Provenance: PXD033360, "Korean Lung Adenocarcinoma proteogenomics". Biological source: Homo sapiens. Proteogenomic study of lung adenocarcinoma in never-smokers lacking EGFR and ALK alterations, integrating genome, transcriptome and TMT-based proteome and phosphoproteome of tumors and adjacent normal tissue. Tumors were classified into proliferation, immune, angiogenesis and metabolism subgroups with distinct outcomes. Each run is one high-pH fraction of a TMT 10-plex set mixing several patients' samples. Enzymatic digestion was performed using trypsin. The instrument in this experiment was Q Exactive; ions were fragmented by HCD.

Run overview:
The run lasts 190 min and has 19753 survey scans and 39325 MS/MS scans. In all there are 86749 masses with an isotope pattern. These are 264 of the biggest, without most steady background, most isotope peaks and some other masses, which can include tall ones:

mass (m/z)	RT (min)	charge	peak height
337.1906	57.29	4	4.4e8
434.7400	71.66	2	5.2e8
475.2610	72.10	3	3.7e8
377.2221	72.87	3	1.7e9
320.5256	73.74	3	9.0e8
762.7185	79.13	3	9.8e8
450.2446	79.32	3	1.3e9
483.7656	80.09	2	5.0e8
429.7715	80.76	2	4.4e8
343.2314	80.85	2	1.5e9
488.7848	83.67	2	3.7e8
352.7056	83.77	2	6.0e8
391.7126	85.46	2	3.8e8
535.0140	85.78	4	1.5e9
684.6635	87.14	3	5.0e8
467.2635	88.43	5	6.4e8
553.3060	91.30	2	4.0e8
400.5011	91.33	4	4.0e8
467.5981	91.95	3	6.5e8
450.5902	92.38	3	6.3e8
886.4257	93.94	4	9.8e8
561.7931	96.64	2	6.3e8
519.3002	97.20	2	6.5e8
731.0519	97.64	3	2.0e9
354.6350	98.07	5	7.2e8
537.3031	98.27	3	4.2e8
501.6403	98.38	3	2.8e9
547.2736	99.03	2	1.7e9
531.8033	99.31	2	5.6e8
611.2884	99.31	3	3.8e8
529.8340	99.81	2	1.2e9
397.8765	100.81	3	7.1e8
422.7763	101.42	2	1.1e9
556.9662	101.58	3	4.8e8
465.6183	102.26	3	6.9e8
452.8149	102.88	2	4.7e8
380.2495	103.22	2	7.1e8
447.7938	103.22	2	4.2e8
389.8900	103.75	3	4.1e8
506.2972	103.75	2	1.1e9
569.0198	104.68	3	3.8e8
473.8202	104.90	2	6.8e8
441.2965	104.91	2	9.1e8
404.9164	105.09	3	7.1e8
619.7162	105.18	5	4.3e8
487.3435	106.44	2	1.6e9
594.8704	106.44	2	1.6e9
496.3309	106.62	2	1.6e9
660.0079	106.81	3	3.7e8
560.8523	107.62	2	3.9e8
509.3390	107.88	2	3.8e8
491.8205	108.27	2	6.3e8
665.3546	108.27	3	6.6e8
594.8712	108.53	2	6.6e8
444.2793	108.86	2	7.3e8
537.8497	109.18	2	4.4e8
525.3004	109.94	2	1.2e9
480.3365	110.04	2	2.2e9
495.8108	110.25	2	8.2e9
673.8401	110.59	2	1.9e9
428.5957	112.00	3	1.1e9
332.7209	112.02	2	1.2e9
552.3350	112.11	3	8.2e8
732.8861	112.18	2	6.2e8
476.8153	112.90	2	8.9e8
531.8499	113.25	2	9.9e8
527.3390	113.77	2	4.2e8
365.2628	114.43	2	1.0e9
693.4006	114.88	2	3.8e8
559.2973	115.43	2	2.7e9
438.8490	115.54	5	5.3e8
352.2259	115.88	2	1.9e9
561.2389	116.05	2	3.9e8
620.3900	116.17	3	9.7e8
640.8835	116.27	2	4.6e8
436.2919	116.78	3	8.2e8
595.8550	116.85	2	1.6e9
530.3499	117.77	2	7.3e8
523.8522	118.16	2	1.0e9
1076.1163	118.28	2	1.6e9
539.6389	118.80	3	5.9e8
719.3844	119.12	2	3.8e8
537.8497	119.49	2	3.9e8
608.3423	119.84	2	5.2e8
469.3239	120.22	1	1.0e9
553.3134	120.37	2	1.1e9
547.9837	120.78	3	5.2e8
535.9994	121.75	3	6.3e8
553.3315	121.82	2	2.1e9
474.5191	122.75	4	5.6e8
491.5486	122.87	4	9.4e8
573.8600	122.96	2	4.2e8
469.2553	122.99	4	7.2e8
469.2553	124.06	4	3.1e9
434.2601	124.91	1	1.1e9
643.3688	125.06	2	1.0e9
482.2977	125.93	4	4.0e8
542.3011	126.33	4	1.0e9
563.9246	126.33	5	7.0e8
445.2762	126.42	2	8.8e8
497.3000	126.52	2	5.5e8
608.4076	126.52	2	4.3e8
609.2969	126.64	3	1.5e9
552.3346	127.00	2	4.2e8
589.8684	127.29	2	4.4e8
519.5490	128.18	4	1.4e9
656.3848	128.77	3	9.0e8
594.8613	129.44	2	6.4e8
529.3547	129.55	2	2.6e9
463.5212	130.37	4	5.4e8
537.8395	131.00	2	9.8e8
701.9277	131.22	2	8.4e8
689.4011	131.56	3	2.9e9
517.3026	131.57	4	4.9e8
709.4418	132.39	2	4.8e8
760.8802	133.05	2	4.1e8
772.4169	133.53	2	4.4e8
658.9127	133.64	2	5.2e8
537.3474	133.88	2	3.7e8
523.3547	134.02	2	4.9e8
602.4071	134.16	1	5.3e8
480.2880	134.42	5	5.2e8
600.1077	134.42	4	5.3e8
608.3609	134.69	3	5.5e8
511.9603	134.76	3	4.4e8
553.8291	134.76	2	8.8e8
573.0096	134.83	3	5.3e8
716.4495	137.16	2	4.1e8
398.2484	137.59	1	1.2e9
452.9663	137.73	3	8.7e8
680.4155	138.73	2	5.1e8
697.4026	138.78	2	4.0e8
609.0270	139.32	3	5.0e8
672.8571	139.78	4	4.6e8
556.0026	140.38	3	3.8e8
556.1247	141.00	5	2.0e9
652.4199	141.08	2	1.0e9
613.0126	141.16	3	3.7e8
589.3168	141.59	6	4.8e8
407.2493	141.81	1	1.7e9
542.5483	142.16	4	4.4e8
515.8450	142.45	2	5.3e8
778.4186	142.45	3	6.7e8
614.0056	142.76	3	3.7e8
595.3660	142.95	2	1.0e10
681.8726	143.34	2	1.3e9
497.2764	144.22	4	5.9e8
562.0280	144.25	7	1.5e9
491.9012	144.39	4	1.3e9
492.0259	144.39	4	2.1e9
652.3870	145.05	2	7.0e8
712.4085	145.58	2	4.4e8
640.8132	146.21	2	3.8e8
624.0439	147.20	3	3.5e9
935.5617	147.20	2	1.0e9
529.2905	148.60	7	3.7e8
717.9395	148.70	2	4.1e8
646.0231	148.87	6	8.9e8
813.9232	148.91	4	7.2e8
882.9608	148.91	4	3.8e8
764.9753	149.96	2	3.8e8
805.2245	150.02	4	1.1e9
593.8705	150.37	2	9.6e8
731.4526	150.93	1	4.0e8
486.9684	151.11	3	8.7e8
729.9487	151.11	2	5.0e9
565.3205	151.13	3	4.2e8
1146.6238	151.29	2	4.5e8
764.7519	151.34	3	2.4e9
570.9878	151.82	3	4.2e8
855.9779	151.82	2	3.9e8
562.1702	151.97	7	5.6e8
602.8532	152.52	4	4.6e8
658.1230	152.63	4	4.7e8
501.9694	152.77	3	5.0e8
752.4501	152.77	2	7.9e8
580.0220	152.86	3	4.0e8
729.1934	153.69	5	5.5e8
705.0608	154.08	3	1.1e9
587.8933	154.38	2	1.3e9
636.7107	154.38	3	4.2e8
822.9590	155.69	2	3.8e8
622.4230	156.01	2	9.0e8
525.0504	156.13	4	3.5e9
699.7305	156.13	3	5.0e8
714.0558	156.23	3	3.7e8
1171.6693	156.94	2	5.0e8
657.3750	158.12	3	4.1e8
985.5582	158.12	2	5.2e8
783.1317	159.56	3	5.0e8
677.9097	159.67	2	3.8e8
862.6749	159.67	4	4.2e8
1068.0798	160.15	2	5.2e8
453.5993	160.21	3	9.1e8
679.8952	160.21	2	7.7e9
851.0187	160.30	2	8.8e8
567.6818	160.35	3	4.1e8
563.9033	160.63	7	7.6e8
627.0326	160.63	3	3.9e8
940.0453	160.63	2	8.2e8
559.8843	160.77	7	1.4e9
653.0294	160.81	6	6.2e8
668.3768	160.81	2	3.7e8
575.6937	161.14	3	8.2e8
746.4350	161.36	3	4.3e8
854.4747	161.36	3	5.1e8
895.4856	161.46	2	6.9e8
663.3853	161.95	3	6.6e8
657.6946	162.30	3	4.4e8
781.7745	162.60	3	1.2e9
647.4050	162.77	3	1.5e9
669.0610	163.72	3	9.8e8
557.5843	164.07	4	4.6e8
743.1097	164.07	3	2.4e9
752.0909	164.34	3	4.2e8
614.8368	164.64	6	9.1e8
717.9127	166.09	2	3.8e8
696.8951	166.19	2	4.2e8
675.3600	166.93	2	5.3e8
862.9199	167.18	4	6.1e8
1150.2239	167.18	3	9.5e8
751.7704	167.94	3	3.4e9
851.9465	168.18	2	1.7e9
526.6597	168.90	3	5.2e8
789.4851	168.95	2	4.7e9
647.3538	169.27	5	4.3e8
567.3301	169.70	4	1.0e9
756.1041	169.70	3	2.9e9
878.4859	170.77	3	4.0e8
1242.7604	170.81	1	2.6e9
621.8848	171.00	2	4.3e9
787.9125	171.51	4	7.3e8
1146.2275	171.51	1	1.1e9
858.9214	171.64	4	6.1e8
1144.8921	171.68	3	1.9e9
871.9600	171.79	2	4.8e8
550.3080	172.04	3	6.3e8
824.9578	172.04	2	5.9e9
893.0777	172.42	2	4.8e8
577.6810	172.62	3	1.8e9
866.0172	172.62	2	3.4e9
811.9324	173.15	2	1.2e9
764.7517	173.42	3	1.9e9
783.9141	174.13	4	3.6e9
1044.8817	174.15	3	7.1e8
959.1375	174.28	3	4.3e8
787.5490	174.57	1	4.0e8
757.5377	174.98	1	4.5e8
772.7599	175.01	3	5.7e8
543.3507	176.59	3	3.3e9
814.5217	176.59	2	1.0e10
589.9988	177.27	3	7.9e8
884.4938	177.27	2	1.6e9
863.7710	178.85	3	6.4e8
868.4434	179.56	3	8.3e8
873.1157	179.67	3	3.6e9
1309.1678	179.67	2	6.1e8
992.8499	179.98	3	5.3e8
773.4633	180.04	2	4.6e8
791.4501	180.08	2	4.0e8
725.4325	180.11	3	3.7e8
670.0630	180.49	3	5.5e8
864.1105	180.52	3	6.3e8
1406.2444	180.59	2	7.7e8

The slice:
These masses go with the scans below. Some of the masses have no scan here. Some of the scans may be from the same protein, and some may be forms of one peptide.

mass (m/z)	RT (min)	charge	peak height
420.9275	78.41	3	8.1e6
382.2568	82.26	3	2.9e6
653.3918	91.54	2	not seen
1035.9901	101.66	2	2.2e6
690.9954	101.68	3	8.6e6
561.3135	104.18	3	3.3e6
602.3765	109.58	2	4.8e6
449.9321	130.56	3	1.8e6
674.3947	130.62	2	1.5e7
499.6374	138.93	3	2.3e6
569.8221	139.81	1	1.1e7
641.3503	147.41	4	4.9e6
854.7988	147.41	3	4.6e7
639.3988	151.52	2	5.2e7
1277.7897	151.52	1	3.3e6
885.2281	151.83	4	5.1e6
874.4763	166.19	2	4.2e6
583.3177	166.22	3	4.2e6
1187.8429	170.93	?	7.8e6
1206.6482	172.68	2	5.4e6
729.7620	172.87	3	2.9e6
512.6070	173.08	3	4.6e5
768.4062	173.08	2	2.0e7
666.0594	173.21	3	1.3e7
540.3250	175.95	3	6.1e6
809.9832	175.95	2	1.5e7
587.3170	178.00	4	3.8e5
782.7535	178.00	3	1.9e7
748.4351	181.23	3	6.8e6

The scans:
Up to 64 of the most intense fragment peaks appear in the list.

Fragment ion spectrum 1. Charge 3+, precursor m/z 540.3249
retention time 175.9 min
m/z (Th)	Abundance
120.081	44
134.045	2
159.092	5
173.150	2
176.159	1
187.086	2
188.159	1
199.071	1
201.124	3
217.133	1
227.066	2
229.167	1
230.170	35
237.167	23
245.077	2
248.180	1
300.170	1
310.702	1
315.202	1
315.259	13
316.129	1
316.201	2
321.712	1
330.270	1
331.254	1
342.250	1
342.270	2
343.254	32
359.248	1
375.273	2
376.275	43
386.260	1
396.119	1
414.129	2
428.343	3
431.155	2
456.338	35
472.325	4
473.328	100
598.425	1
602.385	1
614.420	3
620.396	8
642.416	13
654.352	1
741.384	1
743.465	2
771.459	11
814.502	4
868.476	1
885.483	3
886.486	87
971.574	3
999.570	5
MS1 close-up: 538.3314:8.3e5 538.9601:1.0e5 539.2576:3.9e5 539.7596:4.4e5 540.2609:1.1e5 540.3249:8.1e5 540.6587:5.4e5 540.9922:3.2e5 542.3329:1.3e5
Explained peaks:
mz,ion
376.275,y(1) +K(tmt)
473.328,y(2) +P
237.167,y(2)++
620.396,y(3) +F
310.702,y(3)++
343.254,b(1) +(tmt)-I
456.338,b(2) +I
642.416,b(3) +W
771.459,b(4) +E
886.486,b(5) +D
999.570,b(6) +I
359.248,y(1)-NH3
602.385,y(3)-H2O
868.476,b(5)-H2O
315.259,a(1)
428.343,a(2)
614.420,a(3)
743.465,a(4)
971.574,a(6)
227.066,internal ED-H2O
245.077,internal ED
300.170,internal IW
316.129,internal WE
431.155,internal WED
120.081,imm(F)
159.092,imm(W)
230.170,cleaved tag
Putative peptide: (tmt)-IIWEDIFPK(tmt) 0.99
Protein: Glycogen debranching enzyme (AGL, P35573)

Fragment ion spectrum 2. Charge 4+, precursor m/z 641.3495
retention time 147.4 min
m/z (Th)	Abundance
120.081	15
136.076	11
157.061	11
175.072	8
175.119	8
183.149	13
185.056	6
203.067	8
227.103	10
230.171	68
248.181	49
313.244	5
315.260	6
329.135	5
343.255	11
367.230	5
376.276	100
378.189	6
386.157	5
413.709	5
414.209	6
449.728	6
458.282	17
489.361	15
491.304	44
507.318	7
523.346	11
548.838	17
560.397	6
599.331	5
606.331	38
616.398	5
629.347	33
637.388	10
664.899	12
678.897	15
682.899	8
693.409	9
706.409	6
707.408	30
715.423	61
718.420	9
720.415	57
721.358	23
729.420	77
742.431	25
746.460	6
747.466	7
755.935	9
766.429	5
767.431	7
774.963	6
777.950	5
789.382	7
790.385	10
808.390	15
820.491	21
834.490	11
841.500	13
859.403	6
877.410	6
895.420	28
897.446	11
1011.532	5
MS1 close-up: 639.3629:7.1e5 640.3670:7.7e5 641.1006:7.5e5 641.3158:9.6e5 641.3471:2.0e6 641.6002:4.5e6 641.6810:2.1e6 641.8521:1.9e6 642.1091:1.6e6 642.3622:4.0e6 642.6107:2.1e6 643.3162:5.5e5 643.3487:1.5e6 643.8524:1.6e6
Explained peaks:
mz,ion
376.276,y(1) +K(tmt)
491.304,y(2) +D
606.331,y(3) +D
721.358,y(4) +D
808.390,y(5) +S
895.420,y(6) +S
343.255,b(1) +(tmt)-I
458.282,b(2) +D
629.347,b(4) +GN
742.431,b(5) +L
841.500,b(6) +V
548.838,b(8)++ +VR
678.897,b(10)++ +PY
729.420,b(11)++ +T
777.950,b(12)++ +P
834.490,b(13)++ +I
790.385,y(5)-H2O
877.410,y(6)-H2O
720.415,b(11)-H2O++
315.260,a(1)
157.061,internal SS-H2O
175.072,internal SS
185.056,internal SD-H2O
203.067,internal SD
136.076,imm(Y)
230.171,cleaved tag
Putative peptide: (tmt)-IDGNLVVRPYTPISSDDDK(tmt) 0.99
Protein: NADH-cytochrome b5 reductase 3 (CYB5R3, P00387)

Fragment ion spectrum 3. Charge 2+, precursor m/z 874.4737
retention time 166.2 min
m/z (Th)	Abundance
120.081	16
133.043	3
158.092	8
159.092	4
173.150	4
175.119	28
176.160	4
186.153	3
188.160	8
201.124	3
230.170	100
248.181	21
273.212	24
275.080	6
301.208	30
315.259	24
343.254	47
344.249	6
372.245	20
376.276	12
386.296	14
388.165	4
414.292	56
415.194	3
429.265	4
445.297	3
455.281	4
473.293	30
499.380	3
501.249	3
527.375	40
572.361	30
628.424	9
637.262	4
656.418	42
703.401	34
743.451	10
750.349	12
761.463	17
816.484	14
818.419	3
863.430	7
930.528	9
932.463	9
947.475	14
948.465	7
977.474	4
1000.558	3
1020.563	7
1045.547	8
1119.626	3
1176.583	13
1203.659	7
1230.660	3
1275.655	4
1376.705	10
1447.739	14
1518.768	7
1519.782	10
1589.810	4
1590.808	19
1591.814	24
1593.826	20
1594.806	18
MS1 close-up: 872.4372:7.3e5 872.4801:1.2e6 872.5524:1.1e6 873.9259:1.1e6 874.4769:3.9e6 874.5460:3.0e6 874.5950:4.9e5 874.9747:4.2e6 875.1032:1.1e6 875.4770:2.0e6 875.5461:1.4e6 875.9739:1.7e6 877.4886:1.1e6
Explained peaks:
mz,ion
175.119,y(1) +R
818.419,y(6)
932.463,y(7) +N
1045.547,y(8) +I
1176.583,y(9) +M
1275.655,y(10) +V
1376.705,y(11) +T
1447.739,y(12) +A
301.208,b(1) +(tmt)-A
372.245,b(2) +A
473.293,b(3) +T
572.361,b(4) +V
703.401,b(5) +M
816.484,b(6) +I
930.528,b(7) +N
158.092,y(1)-NH3
415.194,y(3)-NH3
455.281,b(3)-H2O
273.212,a(1)
344.249,a(2)
445.297,a(3)
388.165,internal INC(cam)
501.249,internal INC(cam)L
133.043,imm(C(cam))
230.170,cleaved tag
Putative peptide: (tmt)-AATVMINC(cam)LLQER 0.99
Protein: Maestro heat-like repeat-containing protein family member 1 (MROH1, Q8NDA8)

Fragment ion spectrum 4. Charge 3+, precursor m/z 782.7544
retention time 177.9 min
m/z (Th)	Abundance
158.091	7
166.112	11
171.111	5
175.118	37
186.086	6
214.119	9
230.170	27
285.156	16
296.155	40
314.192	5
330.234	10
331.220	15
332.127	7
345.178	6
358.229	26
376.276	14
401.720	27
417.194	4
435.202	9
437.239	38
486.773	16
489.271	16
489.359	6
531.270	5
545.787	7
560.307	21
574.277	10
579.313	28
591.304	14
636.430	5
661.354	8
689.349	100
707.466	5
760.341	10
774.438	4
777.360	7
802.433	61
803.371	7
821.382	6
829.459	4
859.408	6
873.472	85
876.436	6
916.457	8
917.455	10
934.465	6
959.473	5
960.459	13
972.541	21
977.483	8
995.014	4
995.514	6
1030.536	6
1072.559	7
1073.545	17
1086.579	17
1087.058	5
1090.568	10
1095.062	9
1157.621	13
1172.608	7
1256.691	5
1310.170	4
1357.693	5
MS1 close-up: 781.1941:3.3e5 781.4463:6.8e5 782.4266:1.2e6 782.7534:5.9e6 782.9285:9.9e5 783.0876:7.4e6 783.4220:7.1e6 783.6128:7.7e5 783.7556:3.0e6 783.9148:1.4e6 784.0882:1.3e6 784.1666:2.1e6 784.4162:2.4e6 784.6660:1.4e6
Explained peaks:
mz,ion
175.118,y(1) +R
331.220,y(2) +R
166.112,y(2)++
591.304,y(4) +ME
296.155,y(4)++
876.436,y(7) +VAD
977.483,y(8) +T
1090.568,y(9) +L
545.787,y(9)++
829.459,y(15)++
995.014,y(18)++ +MAE
358.229,b(1) +(tmt)-Q
489.271,b(2) +M
560.307,b(3) +A
689.349,b(4) +E
802.433,b(5) +I
873.472,b(6) +A
972.541,b(7) +V
1086.579,b(8) +N
1157.621,b(9) +A
1256.691,b(10) +V
158.091,y(1)-NH3
314.192,y(2)-NH3
574.277,y(4)-NH3
760.341,y(6)-NH3
859.408,y(7)-NH3
959.473,y(8)-H2O
960.459,y(8)-NH3
1072.559,y(9)-H2O
1073.545,y(9)-NH3
1172.608,y(10)-NH3
1357.693,y(12)-NH3
330.234,a(1)
661.354,a(4)
774.438,a(5)
171.111,internal AV
186.086,internal NA
214.119,internal VN
285.156,internal AVN
332.127,internal MAE
417.194,internal MER
230.170,cleaved tag
995.514,y(18)++ isotope
Putative peptide: (tmt)-QMAEIAVNAVLTVADMERR 0.99
Protein: T-complex protein 1 subunit epsilon (CCT5, P48643)

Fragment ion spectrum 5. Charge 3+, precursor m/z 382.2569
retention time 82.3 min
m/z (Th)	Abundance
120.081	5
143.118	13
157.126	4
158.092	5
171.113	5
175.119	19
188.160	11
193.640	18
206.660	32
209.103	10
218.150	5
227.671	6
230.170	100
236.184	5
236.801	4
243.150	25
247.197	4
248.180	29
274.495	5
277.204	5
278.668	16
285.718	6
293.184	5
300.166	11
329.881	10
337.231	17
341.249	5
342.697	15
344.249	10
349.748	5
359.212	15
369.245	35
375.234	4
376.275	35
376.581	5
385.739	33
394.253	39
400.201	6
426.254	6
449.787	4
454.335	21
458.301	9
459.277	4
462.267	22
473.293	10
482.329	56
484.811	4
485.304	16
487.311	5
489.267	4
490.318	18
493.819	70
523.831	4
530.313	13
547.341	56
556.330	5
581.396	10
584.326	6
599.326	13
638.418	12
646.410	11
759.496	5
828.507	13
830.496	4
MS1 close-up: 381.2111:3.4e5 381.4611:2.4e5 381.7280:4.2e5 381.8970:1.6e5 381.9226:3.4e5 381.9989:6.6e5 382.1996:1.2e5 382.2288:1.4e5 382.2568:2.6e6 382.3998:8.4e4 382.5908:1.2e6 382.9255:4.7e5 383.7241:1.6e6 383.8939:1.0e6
Explained peaks: no assignments
Putative peptide: none found

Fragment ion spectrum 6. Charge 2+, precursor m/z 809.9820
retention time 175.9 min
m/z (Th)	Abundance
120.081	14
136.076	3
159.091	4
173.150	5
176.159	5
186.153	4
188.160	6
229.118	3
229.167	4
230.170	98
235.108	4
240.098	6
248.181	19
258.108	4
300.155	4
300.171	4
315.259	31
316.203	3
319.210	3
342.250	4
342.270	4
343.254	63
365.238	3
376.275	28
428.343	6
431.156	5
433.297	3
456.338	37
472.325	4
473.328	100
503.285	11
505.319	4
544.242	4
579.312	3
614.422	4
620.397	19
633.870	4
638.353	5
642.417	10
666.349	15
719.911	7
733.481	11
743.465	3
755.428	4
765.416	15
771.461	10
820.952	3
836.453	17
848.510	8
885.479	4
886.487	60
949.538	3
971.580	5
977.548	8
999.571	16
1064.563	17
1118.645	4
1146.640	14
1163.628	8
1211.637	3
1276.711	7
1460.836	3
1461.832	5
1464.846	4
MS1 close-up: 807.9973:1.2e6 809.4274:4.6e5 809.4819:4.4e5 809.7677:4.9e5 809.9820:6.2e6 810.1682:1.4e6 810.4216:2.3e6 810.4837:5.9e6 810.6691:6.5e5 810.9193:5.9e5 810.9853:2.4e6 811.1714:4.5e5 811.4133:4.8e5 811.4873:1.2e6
The same neutral mass as scan 1, at another charge and at about the same time. Recurring here: that scan's b(2), b(3), b(4), b(5), b(6), y(1), y(2) and y(3).
Explained peaks:
mz,ion
376.275,y(1) +K(tmt)
473.328,y(2) +P
620.397,y(3) +F
733.481,y(4) +I
848.510,y(5) +D
977.548,y(6) +E
1163.628,y(7) +W
1276.711,y(8) +I
343.254,b(1) +(tmt)-I
456.338,b(2) +I
642.417,b(3) +W
771.461,b(4) +E
886.487,b(5) +D
999.571,b(6) +I
1146.640,b(7) +F
315.259,a(1)
428.343,a(2)
614.422,a(3)
743.465,a(4)
971.580,a(6)
1118.645,a(7)
229.118,internal DI
300.171,internal IW
431.156,internal WED
544.242,internal IWED
120.081,imm(F)
159.091,imm(W)
230.170,cleaved tag
Putative peptide: (tmt)-IIWEDIFPK(tmt) 0.99
Protein: Glycogen debranching enzyme (AGL, P35573)

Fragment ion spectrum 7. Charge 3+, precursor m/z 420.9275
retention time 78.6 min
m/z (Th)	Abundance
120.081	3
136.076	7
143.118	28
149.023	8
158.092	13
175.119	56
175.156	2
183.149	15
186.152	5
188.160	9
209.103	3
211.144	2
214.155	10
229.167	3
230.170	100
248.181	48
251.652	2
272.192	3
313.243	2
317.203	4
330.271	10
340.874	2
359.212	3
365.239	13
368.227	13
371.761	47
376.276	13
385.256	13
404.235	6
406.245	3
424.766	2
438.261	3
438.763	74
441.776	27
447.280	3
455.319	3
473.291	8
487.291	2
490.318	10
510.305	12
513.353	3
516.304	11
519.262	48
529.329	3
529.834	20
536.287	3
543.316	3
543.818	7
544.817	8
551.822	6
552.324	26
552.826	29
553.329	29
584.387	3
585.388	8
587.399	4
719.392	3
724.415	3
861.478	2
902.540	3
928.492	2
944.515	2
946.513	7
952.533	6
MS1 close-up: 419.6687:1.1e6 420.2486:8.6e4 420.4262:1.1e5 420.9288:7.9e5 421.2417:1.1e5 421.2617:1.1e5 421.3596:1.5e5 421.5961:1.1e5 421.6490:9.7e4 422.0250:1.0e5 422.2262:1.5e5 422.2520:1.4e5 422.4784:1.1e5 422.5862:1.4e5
Explained peaks:
mz,ion
175.119,y(1) +R
385.256,y(3) +PI
371.761,y(4)++ +K(tmt)
317.203,b(1) +(tmt)-S
404.235,b(2) +S
519.262,b(3) +D
438.763,b(4)++ +K(tmt)
487.291,b(5)++ +P
158.092,y(1)-NH3
368.227,y(3)-NH3
230.170,cleaved tag
Putative peptide: (tmt)-SSDK(tmt)PIR 0.98
Protein: Endophilin-A2 (SH3GL1, Q99961)

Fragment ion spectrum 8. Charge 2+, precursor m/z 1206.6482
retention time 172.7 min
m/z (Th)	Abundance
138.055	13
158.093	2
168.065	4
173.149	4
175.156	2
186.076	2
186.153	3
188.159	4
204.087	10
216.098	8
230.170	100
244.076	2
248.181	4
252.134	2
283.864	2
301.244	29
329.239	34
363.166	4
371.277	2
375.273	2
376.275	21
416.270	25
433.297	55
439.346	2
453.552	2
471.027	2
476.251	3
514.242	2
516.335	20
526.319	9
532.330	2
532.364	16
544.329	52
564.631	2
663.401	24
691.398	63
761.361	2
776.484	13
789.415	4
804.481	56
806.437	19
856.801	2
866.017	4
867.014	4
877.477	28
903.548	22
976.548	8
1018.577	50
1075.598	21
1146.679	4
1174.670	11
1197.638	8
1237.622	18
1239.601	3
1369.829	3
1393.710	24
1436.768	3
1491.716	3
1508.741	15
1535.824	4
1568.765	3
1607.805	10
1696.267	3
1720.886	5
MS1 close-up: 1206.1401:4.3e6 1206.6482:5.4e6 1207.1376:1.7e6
Explained peaks:
mz,ion
376.275,y(1) +K(tmt)
433.297,y(2) +G
532.364,y(3) +V
806.437,y(5) +NC(cam)
877.477,y(6) +A
976.548,y(7) +V
1237.622,y(9) +C(cam)T
1393.710,y(11) +GV
1508.741,y(12) +D
1607.805,y(13) +V
1720.886,y(14) +L
329.239,b(1) +(tmt)-V
416.270,b(2) +S
544.329,b(3) +Q
691.398,b(4) +F
804.481,b(5) +L
903.548,b(6) +V
1018.577,b(7) +D
1075.598,b(8) +G
1174.670,b(9) +V
789.415,y(5)-NH3
1491.716,y(12)-NH3
526.319,b(3)-H2O
301.244,a(1)
516.335,a(3)
663.401,a(4)
776.484,a(5)
1146.679,a(9)
1197.638,parent-NH3++
216.098,internal SQ
363.166,internal SQF
476.251,internal SQFL
230.170,cleaved tag
Putative peptide: (tmt)-VSQFLVDGVC(cam)TVANC(cam)VGK(tmt) picked at isotope +1 0.99
Protein: Spartin (SPART, Q8N0X7)

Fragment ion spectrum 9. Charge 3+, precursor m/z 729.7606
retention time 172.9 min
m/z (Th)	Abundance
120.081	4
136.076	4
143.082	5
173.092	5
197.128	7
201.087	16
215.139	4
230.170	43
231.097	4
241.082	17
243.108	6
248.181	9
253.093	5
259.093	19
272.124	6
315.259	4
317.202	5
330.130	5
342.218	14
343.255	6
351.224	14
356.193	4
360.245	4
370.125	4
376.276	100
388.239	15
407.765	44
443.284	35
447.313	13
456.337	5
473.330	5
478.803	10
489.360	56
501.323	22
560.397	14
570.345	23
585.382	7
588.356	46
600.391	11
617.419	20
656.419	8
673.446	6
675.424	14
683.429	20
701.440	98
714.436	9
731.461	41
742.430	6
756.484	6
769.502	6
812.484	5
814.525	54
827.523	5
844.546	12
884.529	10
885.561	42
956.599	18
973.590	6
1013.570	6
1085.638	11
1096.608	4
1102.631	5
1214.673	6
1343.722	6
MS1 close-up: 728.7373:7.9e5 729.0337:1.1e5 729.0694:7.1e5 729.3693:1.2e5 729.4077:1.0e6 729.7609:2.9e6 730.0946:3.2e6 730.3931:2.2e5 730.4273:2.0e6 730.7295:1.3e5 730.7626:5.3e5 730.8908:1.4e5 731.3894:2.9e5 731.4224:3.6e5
Explained peaks:
mz,ion
376.276,y(1) +K(tmt)
489.360,y(2) +L
617.419,y(3) +Q
731.461,y(4) +N
844.546,y(5) +I
973.590,y(6) +E
1102.631,y(7) +E
317.202,b(1) +(tmt)-S
388.239,b(2) +A
501.323,b(3) +I
588.356,b(4) +S
701.440,b(5) +L
814.525,b(6) +L
885.561,b(7) +A
956.599,b(8) +A
1085.638,b(9) +E
1214.673,b(10) +E
1343.722,b(11) +E
600.391,y(3)-NH3
714.436,y(4)-NH3
827.523,y(5)-NH3
570.345,b(4)-H2O
683.429,b(5)-H2O
360.245,a(2)
473.330,a(3)
673.446,a(5)
143.082,internal AA
173.092,internal AE-CO
201.087,internal AE
231.097,internal EE-CO
241.082,internal EE-H2O
243.108,internal NQ
259.093,internal EE
272.124,internal AAE
330.130,internal AEE
356.193,internal INQ
230.170,cleaved tag
Putative peptide: (tmt)-SAISLLAAEEEINQLK(tmt) 0.99
Protein: Mitochondria-eating protein (SPATA18, Q8TC71)

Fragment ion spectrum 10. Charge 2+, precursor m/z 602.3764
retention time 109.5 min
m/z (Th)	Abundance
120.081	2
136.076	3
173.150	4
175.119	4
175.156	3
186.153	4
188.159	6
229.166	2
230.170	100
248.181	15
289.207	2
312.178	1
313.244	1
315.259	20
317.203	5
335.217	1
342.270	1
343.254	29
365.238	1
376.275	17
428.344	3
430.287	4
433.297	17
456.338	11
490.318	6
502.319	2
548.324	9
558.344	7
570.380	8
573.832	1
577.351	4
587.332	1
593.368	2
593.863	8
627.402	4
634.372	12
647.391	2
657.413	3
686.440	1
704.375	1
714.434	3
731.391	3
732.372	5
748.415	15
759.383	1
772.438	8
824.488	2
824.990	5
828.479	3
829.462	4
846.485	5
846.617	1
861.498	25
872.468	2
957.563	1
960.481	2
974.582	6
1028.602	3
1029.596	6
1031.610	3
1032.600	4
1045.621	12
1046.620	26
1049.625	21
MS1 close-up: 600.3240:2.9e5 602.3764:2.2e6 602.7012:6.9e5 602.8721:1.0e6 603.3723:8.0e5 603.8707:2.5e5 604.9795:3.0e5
Explained peaks:
mz,ion
376.275,y(1) +K(tmt)
490.318,y(2) +N
577.351,y(3) +S
634.372,y(4) +G
748.415,y(5) +N
861.498,y(6) +L
343.254,b(1) +(tmt)-I
456.338,b(2) +L
570.380,b(3) +N
627.402,b(4) +G
714.434,b(5) +S
828.479,b(6) +N
731.391,y(5)-NH3
315.259,a(1)
428.344,a(2)
686.440,a(5)
593.368,parent-H2O++
593.863,parent-NH3++
230.170,cleaved tag
Putative peptide: (tmt)-ILNGSNK(tmt) 0.99
Protein: Protein sel-1 homolog 1 (SEL1L, Q9UBV2)
Probable second peptide in the scan: (tmt)-SIQVDGK(tmt) [z=2] - b(2) 430.287, y(2) 433.297, y(3) 548.324, b(3) 558.344, y(4) 647.391, b(4) 657.413, b(5) 772.438, b(6) 829.462

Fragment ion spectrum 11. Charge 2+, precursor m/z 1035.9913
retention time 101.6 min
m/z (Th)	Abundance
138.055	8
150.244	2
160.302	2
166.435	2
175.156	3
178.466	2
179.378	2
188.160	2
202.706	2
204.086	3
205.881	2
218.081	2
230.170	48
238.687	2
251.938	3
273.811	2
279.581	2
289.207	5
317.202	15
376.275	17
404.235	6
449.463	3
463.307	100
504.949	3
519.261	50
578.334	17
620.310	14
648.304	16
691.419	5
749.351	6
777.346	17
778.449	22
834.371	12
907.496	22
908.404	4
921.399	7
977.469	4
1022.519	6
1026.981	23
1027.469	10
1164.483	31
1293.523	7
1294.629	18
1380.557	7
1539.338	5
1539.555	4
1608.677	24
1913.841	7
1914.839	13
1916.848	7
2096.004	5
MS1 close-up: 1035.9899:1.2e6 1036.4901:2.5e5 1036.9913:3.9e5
Explained peaks:
mz,ion
376.275,y(1) +K(tmt)
463.307,y(2) +S
578.334,y(3) +D
691.419,y(4) +L
778.449,y(5) +S
907.496,y(6) +E
1022.519,y(7) +D
1294.629,y(10) +GSQ
317.202,b(1) +(tmt)-S
404.235,b(2) +S
519.261,b(3) +D
648.304,b(4) +E
777.346,b(5) +E
834.371,b(6) +G
921.399,b(7) +S
1164.483,b(9) +QD
1293.523,b(10) +E
1380.557,b(11) +S
1608.677,b(13) +LD
289.207,a(1)
620.310,a(4)
749.351,a(5)
1026.981,parent-H2O++
1027.469,parent-NH3++
230.170,cleaved tag
Putative peptide: (tmt)-SSDEEGSQDESLDSK(tmt) 0.99
Protein: Protein sel-1 homolog 1 (SEL1L, Q9UBV2)

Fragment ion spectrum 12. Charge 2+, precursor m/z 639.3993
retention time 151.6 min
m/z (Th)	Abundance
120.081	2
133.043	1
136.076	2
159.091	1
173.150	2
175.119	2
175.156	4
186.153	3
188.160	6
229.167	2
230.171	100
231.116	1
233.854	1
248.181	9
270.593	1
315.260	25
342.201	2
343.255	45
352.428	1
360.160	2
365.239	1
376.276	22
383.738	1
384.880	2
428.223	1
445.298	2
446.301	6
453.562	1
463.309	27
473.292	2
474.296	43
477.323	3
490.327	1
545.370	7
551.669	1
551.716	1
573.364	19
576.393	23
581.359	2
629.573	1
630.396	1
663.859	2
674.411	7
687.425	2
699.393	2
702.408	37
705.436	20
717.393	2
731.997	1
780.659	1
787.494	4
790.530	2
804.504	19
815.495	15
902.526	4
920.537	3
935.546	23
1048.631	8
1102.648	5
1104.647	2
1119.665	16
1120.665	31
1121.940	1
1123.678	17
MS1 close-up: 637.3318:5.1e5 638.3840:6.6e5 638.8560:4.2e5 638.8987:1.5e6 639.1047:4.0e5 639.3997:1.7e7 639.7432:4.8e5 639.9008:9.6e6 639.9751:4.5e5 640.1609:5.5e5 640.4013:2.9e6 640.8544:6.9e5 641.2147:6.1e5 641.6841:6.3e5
Explained peaks:
mz,ion
376.276,y(1) +K(tmt)
463.309,y(2) +S
576.393,y(3) +L
705.436,y(4) +E
804.504,y(5) +V
935.546,y(6) +M
343.255,b(1) +(tmt)-L
474.296,b(2) +M
573.364,b(3) +V
702.408,b(4) +E
815.495,b(5) +L
902.526,b(6) +S
445.298,y(2)-H2O
687.425,y(4)-H2O
315.260,a(1)
446.301,a(2)
545.370,a(3)
674.411,a(4)
787.494,a(5)
630.396,parent-H2O++
231.116,internal MV
342.201,internal VEL
360.160,internal MVE
230.171,cleaved tag
Putative peptide: (tmt)-LMVELSK(tmt) 0.99
Protein: T-complex protein 1 subunit epsilon (CCT5, P48643)

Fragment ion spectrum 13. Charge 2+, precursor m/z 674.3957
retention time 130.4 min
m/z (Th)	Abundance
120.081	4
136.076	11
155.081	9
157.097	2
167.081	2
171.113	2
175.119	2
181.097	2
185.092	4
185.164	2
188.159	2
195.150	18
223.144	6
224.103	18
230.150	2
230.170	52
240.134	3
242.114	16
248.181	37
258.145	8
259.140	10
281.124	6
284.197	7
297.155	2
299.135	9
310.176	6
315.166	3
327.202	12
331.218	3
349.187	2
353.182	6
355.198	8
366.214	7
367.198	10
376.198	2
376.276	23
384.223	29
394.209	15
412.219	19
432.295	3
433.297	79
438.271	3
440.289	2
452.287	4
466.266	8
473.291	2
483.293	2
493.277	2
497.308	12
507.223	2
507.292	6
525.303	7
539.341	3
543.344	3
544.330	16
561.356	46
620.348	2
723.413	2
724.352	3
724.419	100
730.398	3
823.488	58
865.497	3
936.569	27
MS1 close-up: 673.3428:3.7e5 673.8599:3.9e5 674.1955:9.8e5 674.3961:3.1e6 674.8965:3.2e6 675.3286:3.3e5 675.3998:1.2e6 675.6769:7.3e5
Explained peaks:
mz,ion
376.276,y(1) +K(tmt)
433.297,y(2) +G
561.356,y(3) +Q
724.419,y(4) +Y
823.488,y(5) +V
936.569,y(6) +L
155.081,b(2) +GP
242.114,b(3) +S
299.135,b(4) +G
412.219,b(5) +L
525.303,b(6) +L
543.344,y(3)-H2O
544.330,y(3)-NH3
224.103,b(3)-H2O
281.124,b(4)-H2O
394.209,b(5)-H2O
507.292,b(6)-H2O
384.223,a(5)
497.308,a(6)
157.097,internal PS-CO
167.081,internal PS-H2O
171.113,internal GL
185.092,internal PS
240.134,internal SGL-H2O
258.145,internal SGL
284.197,internal GLL
355.198,internal PSGL
136.076,imm(Y)
230.170,cleaved tag
Putative peptide: GPSGLLVYQGK(tmt) 0.99
Protein: NADH-cytochrome b5 reductase 3 (CYB5R3, P00387)

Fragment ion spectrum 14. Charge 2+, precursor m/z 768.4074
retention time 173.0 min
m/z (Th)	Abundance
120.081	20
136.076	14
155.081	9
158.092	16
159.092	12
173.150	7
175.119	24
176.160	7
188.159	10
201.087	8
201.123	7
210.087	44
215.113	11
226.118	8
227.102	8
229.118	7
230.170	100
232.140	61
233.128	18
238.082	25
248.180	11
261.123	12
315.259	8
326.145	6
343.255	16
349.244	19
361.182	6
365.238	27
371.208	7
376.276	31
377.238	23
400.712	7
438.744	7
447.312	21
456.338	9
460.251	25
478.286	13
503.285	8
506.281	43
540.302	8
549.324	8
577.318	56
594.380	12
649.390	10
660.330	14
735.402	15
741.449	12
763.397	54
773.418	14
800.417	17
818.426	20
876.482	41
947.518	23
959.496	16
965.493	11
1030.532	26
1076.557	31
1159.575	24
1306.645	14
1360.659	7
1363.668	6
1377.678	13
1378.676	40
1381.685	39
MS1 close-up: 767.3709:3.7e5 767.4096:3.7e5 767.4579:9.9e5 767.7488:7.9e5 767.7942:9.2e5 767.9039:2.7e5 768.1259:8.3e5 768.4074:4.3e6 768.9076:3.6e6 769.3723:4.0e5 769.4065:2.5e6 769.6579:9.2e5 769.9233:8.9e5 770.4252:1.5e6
Explained peaks:
mz,ion
175.119,y(1) +R
232.140,y(2) +G
361.182,y(3) +E
460.251,y(4) +V
660.330,y(6) +AE
773.418,y(7) +L
959.496,y(8) +W
1030.532,y(9) +A
1159.575,y(10) +E
377.238,b(1) +(tmt)-F
506.281,b(2) +E
577.318,b(3) +A
763.397,b(4) +W
876.482,b(5) +L
947.518,b(6) +A
1076.557,b(7) +E
158.092,y(1)-NH3
215.113,y(2)-NH3
349.244,a(1)
478.286,a(2)
549.324,a(3)
735.402,a(4)
201.087,internal EA
201.123,internal EV-CO
229.118,internal EV
371.208,internal AWL
120.081,imm(F)
159.092,imm(W)
230.170,cleaved tag
Putative peptide: (tmt)-FEAWLAEVEGR 0.99
Protein: Formin-binding protein 1 (FNBP1, Q96RU3)

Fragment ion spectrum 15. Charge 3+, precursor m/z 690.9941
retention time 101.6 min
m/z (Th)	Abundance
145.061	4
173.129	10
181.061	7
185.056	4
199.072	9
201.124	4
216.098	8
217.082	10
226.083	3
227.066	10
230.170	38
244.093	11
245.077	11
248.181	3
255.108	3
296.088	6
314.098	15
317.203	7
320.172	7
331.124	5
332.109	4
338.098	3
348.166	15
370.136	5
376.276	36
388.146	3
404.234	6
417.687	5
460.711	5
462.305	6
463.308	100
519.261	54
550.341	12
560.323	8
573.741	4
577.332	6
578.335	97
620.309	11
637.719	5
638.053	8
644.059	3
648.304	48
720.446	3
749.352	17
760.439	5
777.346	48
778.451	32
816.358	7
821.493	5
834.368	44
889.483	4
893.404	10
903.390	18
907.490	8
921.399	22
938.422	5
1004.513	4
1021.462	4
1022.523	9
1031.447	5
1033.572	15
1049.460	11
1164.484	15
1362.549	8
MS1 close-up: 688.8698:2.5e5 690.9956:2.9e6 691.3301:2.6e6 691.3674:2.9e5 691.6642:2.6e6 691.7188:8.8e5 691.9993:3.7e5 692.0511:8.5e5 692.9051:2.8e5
The same neutral mass as scan 11, in a different charge state and at about the same time. The peaks in common include that scan's b(7), b(9), y(1), y(2), y(3), y(5), y(6) and y(7).
Explained peaks:
mz,ion
376.276,y(1) +K(tmt)
463.308,y(2) +S
578.335,y(3) +D
778.451,y(5) +SL
907.490,y(6) +E
1022.523,y(7) +D
317.203,b(1) +(tmt)-S
404.234,b(2) +S
519.261,b(3) +D
648.304,b(4) +E
777.346,b(5) +E
834.368,b(6) +G
921.399,b(7) +S
1049.460,b(8) +Q
1164.484,b(9) +D
560.323,y(3)-H2O
760.439,y(5)-H2O
889.483,y(6)-H2O
1004.513,y(7)-H2O
816.358,b(6)-H2O
903.390,b(7)-H2O
1031.447,b(8)-H2O
1362.549,b(11)-H2O
620.309,a(4)
749.352,a(5)
893.404,a(7)
1021.462,a(8)
145.061,internal GS
173.129,internal SL-CO
199.072,internal ES-H2O
201.124,internal SL
216.098,internal SQ
217.082,internal ES
227.066,internal DE-H2O
244.093,internal QD
245.077,internal DE
314.098,internal SDE-H2O
331.124,internal SQD
332.109,internal SDE
388.146,internal GSQD
230.170,cleaved tag
Putative peptide: (tmt)-SSDEEGSQDESLDSK(tmt) 0.99
Protein: Protein sel-1 homolog 1 (SEL1L, Q9UBV2)

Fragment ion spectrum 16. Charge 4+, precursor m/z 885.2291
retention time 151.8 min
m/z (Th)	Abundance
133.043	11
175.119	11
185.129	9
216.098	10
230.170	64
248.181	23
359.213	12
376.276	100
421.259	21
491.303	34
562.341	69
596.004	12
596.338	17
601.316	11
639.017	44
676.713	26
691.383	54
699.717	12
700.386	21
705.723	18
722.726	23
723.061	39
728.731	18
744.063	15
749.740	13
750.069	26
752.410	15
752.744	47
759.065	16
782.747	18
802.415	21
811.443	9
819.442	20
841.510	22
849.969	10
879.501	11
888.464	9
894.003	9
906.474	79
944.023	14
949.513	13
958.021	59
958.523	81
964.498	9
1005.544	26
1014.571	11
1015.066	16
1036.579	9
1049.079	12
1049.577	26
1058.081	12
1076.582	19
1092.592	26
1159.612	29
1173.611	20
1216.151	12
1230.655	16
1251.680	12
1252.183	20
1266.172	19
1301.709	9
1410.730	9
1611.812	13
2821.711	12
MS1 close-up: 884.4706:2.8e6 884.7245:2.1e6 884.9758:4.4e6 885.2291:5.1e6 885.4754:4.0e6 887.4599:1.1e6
Explained peaks:
mz,ion
376.276,y(1) +K(tmt)
491.303,y(2) +D
562.341,y(3) +A
691.383,y(4) +E
819.442,y(5) +Q
906.474,y(6) +S
1005.544,y(7) +V
1076.582,y(8) +A
841.510,b(5)
421.259,b(5)++
596.004,b(15)+++
958.021,b(16)++ +E
639.017,b(16)+++
1014.571,b(17)++ +I
676.713,b(17)+++
1058.081,b(18)++ +S
705.723,b(18)+++
759.065,b(19)+++ +C(cam)
1173.611,b(20)++ +A
782.747,b(20)+++
802.415,y(5)-NH3
888.464,y(6)-H2O
949.513,b(16)-NH3++
1049.079,b(18)-H2O++
1049.577,b(18)-NH3++
185.129,internal AL
216.098,internal SQ
133.043,imm(C(cam))
230.170,cleaved tag
596.338,b(15)+++ isotope
958.523,b(16)++ isotope
1015.066,b(17)++ isotope
Putative peptide: (tmt)-NLIRDNRVVYGGGAAEISC(cam)ALAVSQEADK(tmt) picked at isotope +3 0.98
Protein: T-complex protein 1 subunit epsilon (CCT5, P48643)

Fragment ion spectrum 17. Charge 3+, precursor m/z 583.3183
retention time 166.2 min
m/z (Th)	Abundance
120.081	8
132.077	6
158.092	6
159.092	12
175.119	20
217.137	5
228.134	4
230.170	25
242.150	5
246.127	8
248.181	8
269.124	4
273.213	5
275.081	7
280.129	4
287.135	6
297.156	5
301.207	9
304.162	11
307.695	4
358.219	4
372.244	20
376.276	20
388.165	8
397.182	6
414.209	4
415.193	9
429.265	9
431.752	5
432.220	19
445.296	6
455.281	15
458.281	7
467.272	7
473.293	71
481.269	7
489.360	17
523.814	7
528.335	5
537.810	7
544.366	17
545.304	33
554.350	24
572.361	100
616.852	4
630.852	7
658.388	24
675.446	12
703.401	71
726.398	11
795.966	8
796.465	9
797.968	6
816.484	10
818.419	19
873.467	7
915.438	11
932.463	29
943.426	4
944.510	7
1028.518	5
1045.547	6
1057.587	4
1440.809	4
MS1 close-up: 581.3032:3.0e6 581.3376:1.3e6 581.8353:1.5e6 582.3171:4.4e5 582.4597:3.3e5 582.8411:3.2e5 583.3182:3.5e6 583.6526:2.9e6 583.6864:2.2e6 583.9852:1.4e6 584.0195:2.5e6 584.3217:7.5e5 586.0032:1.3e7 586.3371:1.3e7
The same neutral mass as scan 3, at another charge and at about the same time. Shared peaks include that scan's b(3), b(4), b(5), b(6), y(1), y(6), y(7) and y(8).
Explained peaks:
mz,ion
175.119,y(1) +R
304.162,y(2) +E
432.220,y(3) +Q
545.304,y(4) +L
658.388,y(5) +L
818.419,y(6) +C(cam)
932.463,y(7) +N
1045.547,y(8) +I
301.207,b(1) +(tmt)-A
372.244,b(2) +A
473.293,b(3) +T
572.361,b(4) +V
703.401,b(5) +M
816.484,b(6) +I
158.092,y(1)-NH3
287.135,y(2)-NH3
414.209,y(3)-H2O
415.193,y(3)-NH3
915.438,y(7)-NH3
1028.518,y(8)-NH3
455.281,b(3)-H2O
554.350,b(4)-H2O
273.213,a(1)
445.296,a(3)
544.366,a(4)
228.134,internal IN
242.150,internal LQ
275.081,internal NC(cam)
388.165,internal INC(cam)
230.170,cleaved tag
Putative peptide: (tmt)-AATVMINC(cam)LLQER 0.99
Protein: Maestro heat-like repeat-containing protein family member 1 (MROH1, Q8NDA8)

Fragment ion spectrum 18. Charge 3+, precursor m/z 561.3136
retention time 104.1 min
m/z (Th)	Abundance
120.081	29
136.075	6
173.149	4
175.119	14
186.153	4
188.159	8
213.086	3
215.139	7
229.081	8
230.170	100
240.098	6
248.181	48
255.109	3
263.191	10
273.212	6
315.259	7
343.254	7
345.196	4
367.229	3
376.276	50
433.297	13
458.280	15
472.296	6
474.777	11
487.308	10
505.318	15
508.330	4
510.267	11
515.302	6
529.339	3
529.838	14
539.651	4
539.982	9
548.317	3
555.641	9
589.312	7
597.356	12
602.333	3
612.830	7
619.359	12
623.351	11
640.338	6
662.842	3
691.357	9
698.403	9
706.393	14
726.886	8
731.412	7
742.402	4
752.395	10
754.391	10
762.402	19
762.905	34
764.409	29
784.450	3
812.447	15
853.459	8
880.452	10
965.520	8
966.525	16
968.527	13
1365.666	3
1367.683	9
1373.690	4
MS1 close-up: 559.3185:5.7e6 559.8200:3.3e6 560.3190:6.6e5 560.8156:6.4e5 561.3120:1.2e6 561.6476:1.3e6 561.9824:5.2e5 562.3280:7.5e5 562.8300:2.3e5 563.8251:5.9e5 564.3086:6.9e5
Explained peaks:
mz,ion
376.276,y(1) +K(tmt)
505.318,y(2) +E
619.359,y(3) +N
706.393,y(4) +S
853.459,y(5) +F
612.830,y(8)++ +RTN
343.254,b(1) +(tmt)-I
458.280,b(2) +D
589.312,b(8)++
487.308,y(2)-H2O
602.333,y(3)-NH3
597.356,b(3)-NH3
698.403,b(4)-NH3
812.447,b(5)-NH3
315.259,a(1)
555.641,parent-NH3+++
120.081,imm(F)
230.170,cleaved tag
Putative peptide: (tmt)-IDRTNFSNEK(tmt) 0.99
Protein: Acylphosphatase-2 (ACYP2, P14621)

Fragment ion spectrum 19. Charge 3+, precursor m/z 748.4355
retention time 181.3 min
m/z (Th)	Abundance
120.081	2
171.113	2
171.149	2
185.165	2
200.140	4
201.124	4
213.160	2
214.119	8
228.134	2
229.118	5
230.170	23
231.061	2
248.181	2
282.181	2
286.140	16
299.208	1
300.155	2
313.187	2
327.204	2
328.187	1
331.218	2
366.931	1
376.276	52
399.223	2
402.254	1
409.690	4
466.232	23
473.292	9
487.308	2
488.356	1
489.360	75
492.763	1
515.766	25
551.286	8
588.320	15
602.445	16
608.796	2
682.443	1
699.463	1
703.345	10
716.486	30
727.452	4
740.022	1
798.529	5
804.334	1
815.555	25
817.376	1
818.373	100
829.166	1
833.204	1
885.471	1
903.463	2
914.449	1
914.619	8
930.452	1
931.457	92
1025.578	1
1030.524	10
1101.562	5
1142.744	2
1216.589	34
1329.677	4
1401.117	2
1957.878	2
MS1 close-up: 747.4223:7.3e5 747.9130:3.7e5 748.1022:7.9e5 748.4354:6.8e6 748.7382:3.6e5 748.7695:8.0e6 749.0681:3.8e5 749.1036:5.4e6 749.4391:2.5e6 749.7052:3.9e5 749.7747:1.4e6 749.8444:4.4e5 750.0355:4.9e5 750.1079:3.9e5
Explained peaks:
mz,ion
376.276,y(1) +K(tmt)
489.360,y(2) +L
602.445,y(3) +I
716.486,y(4) +N
815.555,y(5) +V
914.619,y(6) +V
1142.744,y(8) +DL
331.218,b(1) +(tmt)-T
402.254,b(2) +A
473.292,b(3) +A
588.320,b(4) +D
703.345,b(5) +D
818.373,b(6) +D
931.457,b(7) +L
1030.524,b(8) +V
1101.562,b(9) +A
1216.589,b(10) +D
1329.677,b(11) +L
699.463,y(4)-NH3
798.529,y(5)-NH3
903.463,a(7)
171.113,internal VA
185.165,internal LV-CO
200.140,internal NI-CO
201.124,internal DL-CO
213.160,internal LV
214.119,internal VN
228.134,internal NI
229.118,internal DL
231.061,internal DD
286.140,internal VAD
300.155,internal ADL
313.187,internal VVN
327.204,internal VNI
328.187,internal DLV
399.223,internal DLVA
230.170,cleaved tag
Putative peptide: (tmt)-TAADDDLVADLVVNILK(tmt) 0.99
Protein: Nucleolar pre-ribosomal-associated protein 1 (URB1, O60287)

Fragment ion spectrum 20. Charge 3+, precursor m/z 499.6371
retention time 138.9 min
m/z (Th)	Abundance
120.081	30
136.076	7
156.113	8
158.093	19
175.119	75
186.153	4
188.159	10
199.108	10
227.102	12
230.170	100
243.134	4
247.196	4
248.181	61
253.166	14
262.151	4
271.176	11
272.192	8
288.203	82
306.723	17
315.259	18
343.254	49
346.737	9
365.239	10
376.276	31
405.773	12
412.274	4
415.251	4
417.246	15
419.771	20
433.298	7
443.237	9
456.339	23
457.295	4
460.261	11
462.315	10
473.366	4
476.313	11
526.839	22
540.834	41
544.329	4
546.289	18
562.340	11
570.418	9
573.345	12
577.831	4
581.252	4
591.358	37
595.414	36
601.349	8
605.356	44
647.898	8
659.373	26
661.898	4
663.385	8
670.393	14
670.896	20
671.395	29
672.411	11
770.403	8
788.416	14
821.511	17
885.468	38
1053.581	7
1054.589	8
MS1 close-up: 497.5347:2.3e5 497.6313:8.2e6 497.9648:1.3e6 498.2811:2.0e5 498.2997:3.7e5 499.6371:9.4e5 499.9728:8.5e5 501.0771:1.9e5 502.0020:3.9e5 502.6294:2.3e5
Explained peaks:
mz,ion
175.119,y(1) +R
288.203,y(2) +L
417.246,y(3) +E
546.289,y(4) +E
659.373,y(5) +L
788.416,y(6) +E
885.468,y(7) +P
443.237,y(7)++
577.831,y(9)++ +LR
343.254,b(1) +(tmt)-L
456.339,b(2) +L
306.723,b(3)++ +R
419.771,b(5)++ +PE
476.313,b(6)++ +L
540.834,b(7)++ +E
605.356,b(8)++ +E
661.898,b(9)++ +L
158.093,y(1)-NH3
271.176,y(2)-NH3
770.403,y(6)-H2O
595.414,b(3)-NH3
346.737,b(4)-NH3++
821.511,b(5)-NH3
315.259,a(1)
199.108,internal PE-CO
227.102,internal PE
243.134,internal EL
230.170,cleaved tag
Putative peptide: (tmt)-LLRPELEELR 0.99
Protein: NADH-cytochrome b5 reductase 3 (CYB5R3, P00387)

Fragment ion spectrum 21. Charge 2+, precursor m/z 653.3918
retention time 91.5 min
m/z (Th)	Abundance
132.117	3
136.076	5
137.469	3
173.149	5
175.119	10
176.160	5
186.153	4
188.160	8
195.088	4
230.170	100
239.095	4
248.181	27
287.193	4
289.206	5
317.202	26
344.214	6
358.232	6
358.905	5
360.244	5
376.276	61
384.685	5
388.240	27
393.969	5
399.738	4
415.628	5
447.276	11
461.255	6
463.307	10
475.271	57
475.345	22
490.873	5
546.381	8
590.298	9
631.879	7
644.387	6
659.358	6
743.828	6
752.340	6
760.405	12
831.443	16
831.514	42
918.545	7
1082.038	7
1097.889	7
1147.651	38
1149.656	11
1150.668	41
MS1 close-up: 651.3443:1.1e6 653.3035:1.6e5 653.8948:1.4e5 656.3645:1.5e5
Explained peaks:
mz,ion
376.276,y(1) +K(tmt)
475.345,y(2) +V
546.381,y(3) +A
831.514,y(6) +PST
918.545,y(7) +S
317.202,b(1) +(tmt)-S
388.240,b(2) +A
475.271,b(3) +S
659.358,b(5) +PS
760.405,b(6) +T
831.443,b(7) +A
289.206,a(1)
360.244,a(2)
447.276,a(3)
644.387,parent-H2O++
230.170,cleaved tag
Putative peptide: (tmt)-SASPSTAVK(tmt) 0.99
Protein: Mitochondria-eating protein (SPATA18, Q8TC71)

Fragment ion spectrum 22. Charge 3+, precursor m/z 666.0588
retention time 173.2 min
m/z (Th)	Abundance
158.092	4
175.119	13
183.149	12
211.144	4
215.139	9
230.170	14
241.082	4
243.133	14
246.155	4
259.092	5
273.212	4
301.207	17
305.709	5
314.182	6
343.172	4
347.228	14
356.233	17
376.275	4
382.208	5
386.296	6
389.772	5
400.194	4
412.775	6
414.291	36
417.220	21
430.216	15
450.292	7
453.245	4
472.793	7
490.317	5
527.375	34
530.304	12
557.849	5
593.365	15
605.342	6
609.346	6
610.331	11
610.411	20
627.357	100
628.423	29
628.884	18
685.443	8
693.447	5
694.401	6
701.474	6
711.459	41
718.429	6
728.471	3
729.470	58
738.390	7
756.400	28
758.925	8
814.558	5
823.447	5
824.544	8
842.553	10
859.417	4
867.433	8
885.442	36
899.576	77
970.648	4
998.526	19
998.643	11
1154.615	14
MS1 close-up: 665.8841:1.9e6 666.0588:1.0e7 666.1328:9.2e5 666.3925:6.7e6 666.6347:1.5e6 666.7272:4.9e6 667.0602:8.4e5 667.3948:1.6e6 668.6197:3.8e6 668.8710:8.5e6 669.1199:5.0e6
Explained peaks:
mz,ion
175.119,y(1) +R
246.155,y(2) +A
417.220,y(4) +GN
530.304,y(5) +L
627.357,y(6) +P
314.182,y(6)++
756.400,y(7) +E
885.442,y(8) +E
998.526,y(9) +L
1154.615,y(11) +GV
301.207,b(1) +(tmt)-A
414.291,b(2) +I
527.375,b(3) +L
628.423,b(4) +T
729.470,b(5) +T
842.553,b(6) +I
899.576,b(7) +G
998.643,b(8) +V
158.092,y(1)-NH3
343.172,y(3)-NH3
400.194,y(4)-NH3
610.331,y(6)-NH3
738.390,y(7)-H2O
867.433,y(8)-H2O
610.411,b(4)-H2O
711.459,b(5)-H2O
824.544,b(6)-H2O
273.212,a(1)
386.296,a(2)
701.474,a(5)
814.558,a(6)
970.648,a(8)
183.149,internal PL-CO
211.144,internal PL
215.139,internal LT
241.082,internal EE-H2O
243.133,internal LE
259.092,internal EE
382.208,internal PLGN
453.245,internal PLGNA
230.170,cleaved tag
Putative peptide: (tmt)-AILTTIGVLEEPLGNAR 0.99
Protein: Serine/threonine-protein phosphatase 6 regulatory subunit 2 (PPP6R2, O75170)

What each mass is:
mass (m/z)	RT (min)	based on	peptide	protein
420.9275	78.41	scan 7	(tmt)-SSDK(tmt)PIR	SH3GL1
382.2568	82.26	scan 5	no label	-
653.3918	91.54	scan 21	(tmt)-SASPSTAVK(tmt)	SPATA18
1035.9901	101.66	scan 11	(tmt)-SSDEEGSQDESLDSK(tmt)	SEL1L
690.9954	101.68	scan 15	(tmt)-SSDEEGSQDESLDSK(tmt)	SEL1L
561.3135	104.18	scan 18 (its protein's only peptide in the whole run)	(tmt)-IDRTNFSNEK(tmt)	ACYP2 (rests on one peptide)
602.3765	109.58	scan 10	(tmt)-ILNGSNK(tmt)	SEL1L
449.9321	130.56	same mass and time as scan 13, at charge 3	GPSGLLVYQGK(tmt)	CYB5R3
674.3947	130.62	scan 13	GPSGLLVYQGK(tmt)	CYB5R3
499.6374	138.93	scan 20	(tmt)-LLRPELEELR	CYB5R3
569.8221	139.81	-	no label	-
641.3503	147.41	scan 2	(tmt)-IDGNLVVRPYTPISSDDDK(tmt)	CYB5R3
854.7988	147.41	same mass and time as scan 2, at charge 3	(tmt)-IDGNLVVRPYTPISSDDDK(tmt)	CYB5R3
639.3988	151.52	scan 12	(tmt)-LMVELSK(tmt)	CCT5
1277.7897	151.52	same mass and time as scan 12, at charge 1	(tmt)-LMVELSK(tmt)	CCT5
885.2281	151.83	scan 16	(tmt)-NLIRDNRVVYGGGAAEISC(cam)ALAVSQEADK(tmt) picked at isotope +3	CCT5
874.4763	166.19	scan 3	(tmt)-AATVMINC(cam)LLQER	MROH1
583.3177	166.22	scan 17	(tmt)-AATVMINC(cam)LLQER	MROH1
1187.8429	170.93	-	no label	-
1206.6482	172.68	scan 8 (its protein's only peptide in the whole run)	(tmt)-VSQFLVDGVC(cam)TVANC(cam)VGK(tmt) picked at isotope +1	SPART (rests on one peptide)
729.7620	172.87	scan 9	(tmt)-SAISLLAAEEEINQLK(tmt)	SPATA18
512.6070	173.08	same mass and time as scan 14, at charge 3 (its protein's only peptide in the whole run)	(tmt)-FEAWLAEVEGR	FNBP1 (rests on one peptide)
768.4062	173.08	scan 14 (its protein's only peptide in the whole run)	(tmt)-FEAWLAEVEGR	FNBP1 (rests on one peptide)
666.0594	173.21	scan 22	(tmt)-AILTTIGVLEEPLGNAR	PPP6R2
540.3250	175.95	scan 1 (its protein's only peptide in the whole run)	(tmt)-IIWEDIFPK(tmt)	AGL (rests on one peptide)
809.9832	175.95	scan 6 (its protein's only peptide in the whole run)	(tmt)-IIWEDIFPK(tmt)	AGL (rests on one peptide)
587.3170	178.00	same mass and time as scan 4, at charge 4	(tmt)-QMAEIAVNAVLTVADMERR	CCT5
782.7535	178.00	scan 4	(tmt)-QMAEIAVNAVLTVADMERR	CCT5
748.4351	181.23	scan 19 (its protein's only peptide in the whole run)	(tmt)-TAADDDLVADLVVNILK(tmt)	URB1 (rests on one peptide)

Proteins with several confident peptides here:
- Scans 2, 13 and 20: 3 peptides of NADH-cytochrome b5 reductase 3 (CYB5R3, P00387). These scans cover residues 85-103, 144-154 and 217-226 of its 301 residues.
- Scans 4, 12 and 16: 3 peptides of T-complex protein 1 subunit epsilon (CCT5, P48643). These scans cover residues 90-96, 184-202 and 411-439 of its 541 residues.
- Scans 9 and 21: 2 peptides of Mitochondria-eating protein (SPATA18, Q8TC71). These scans cover residues 156-171 and 274-282 of its 538 residues.
- Scans 10, 11 and 15: 2 peptides of Protein sel-1 homolog 1 (SEL1L, Q9UBV2). These scans cover residues 22-36 and 193-199 of its 794 residues.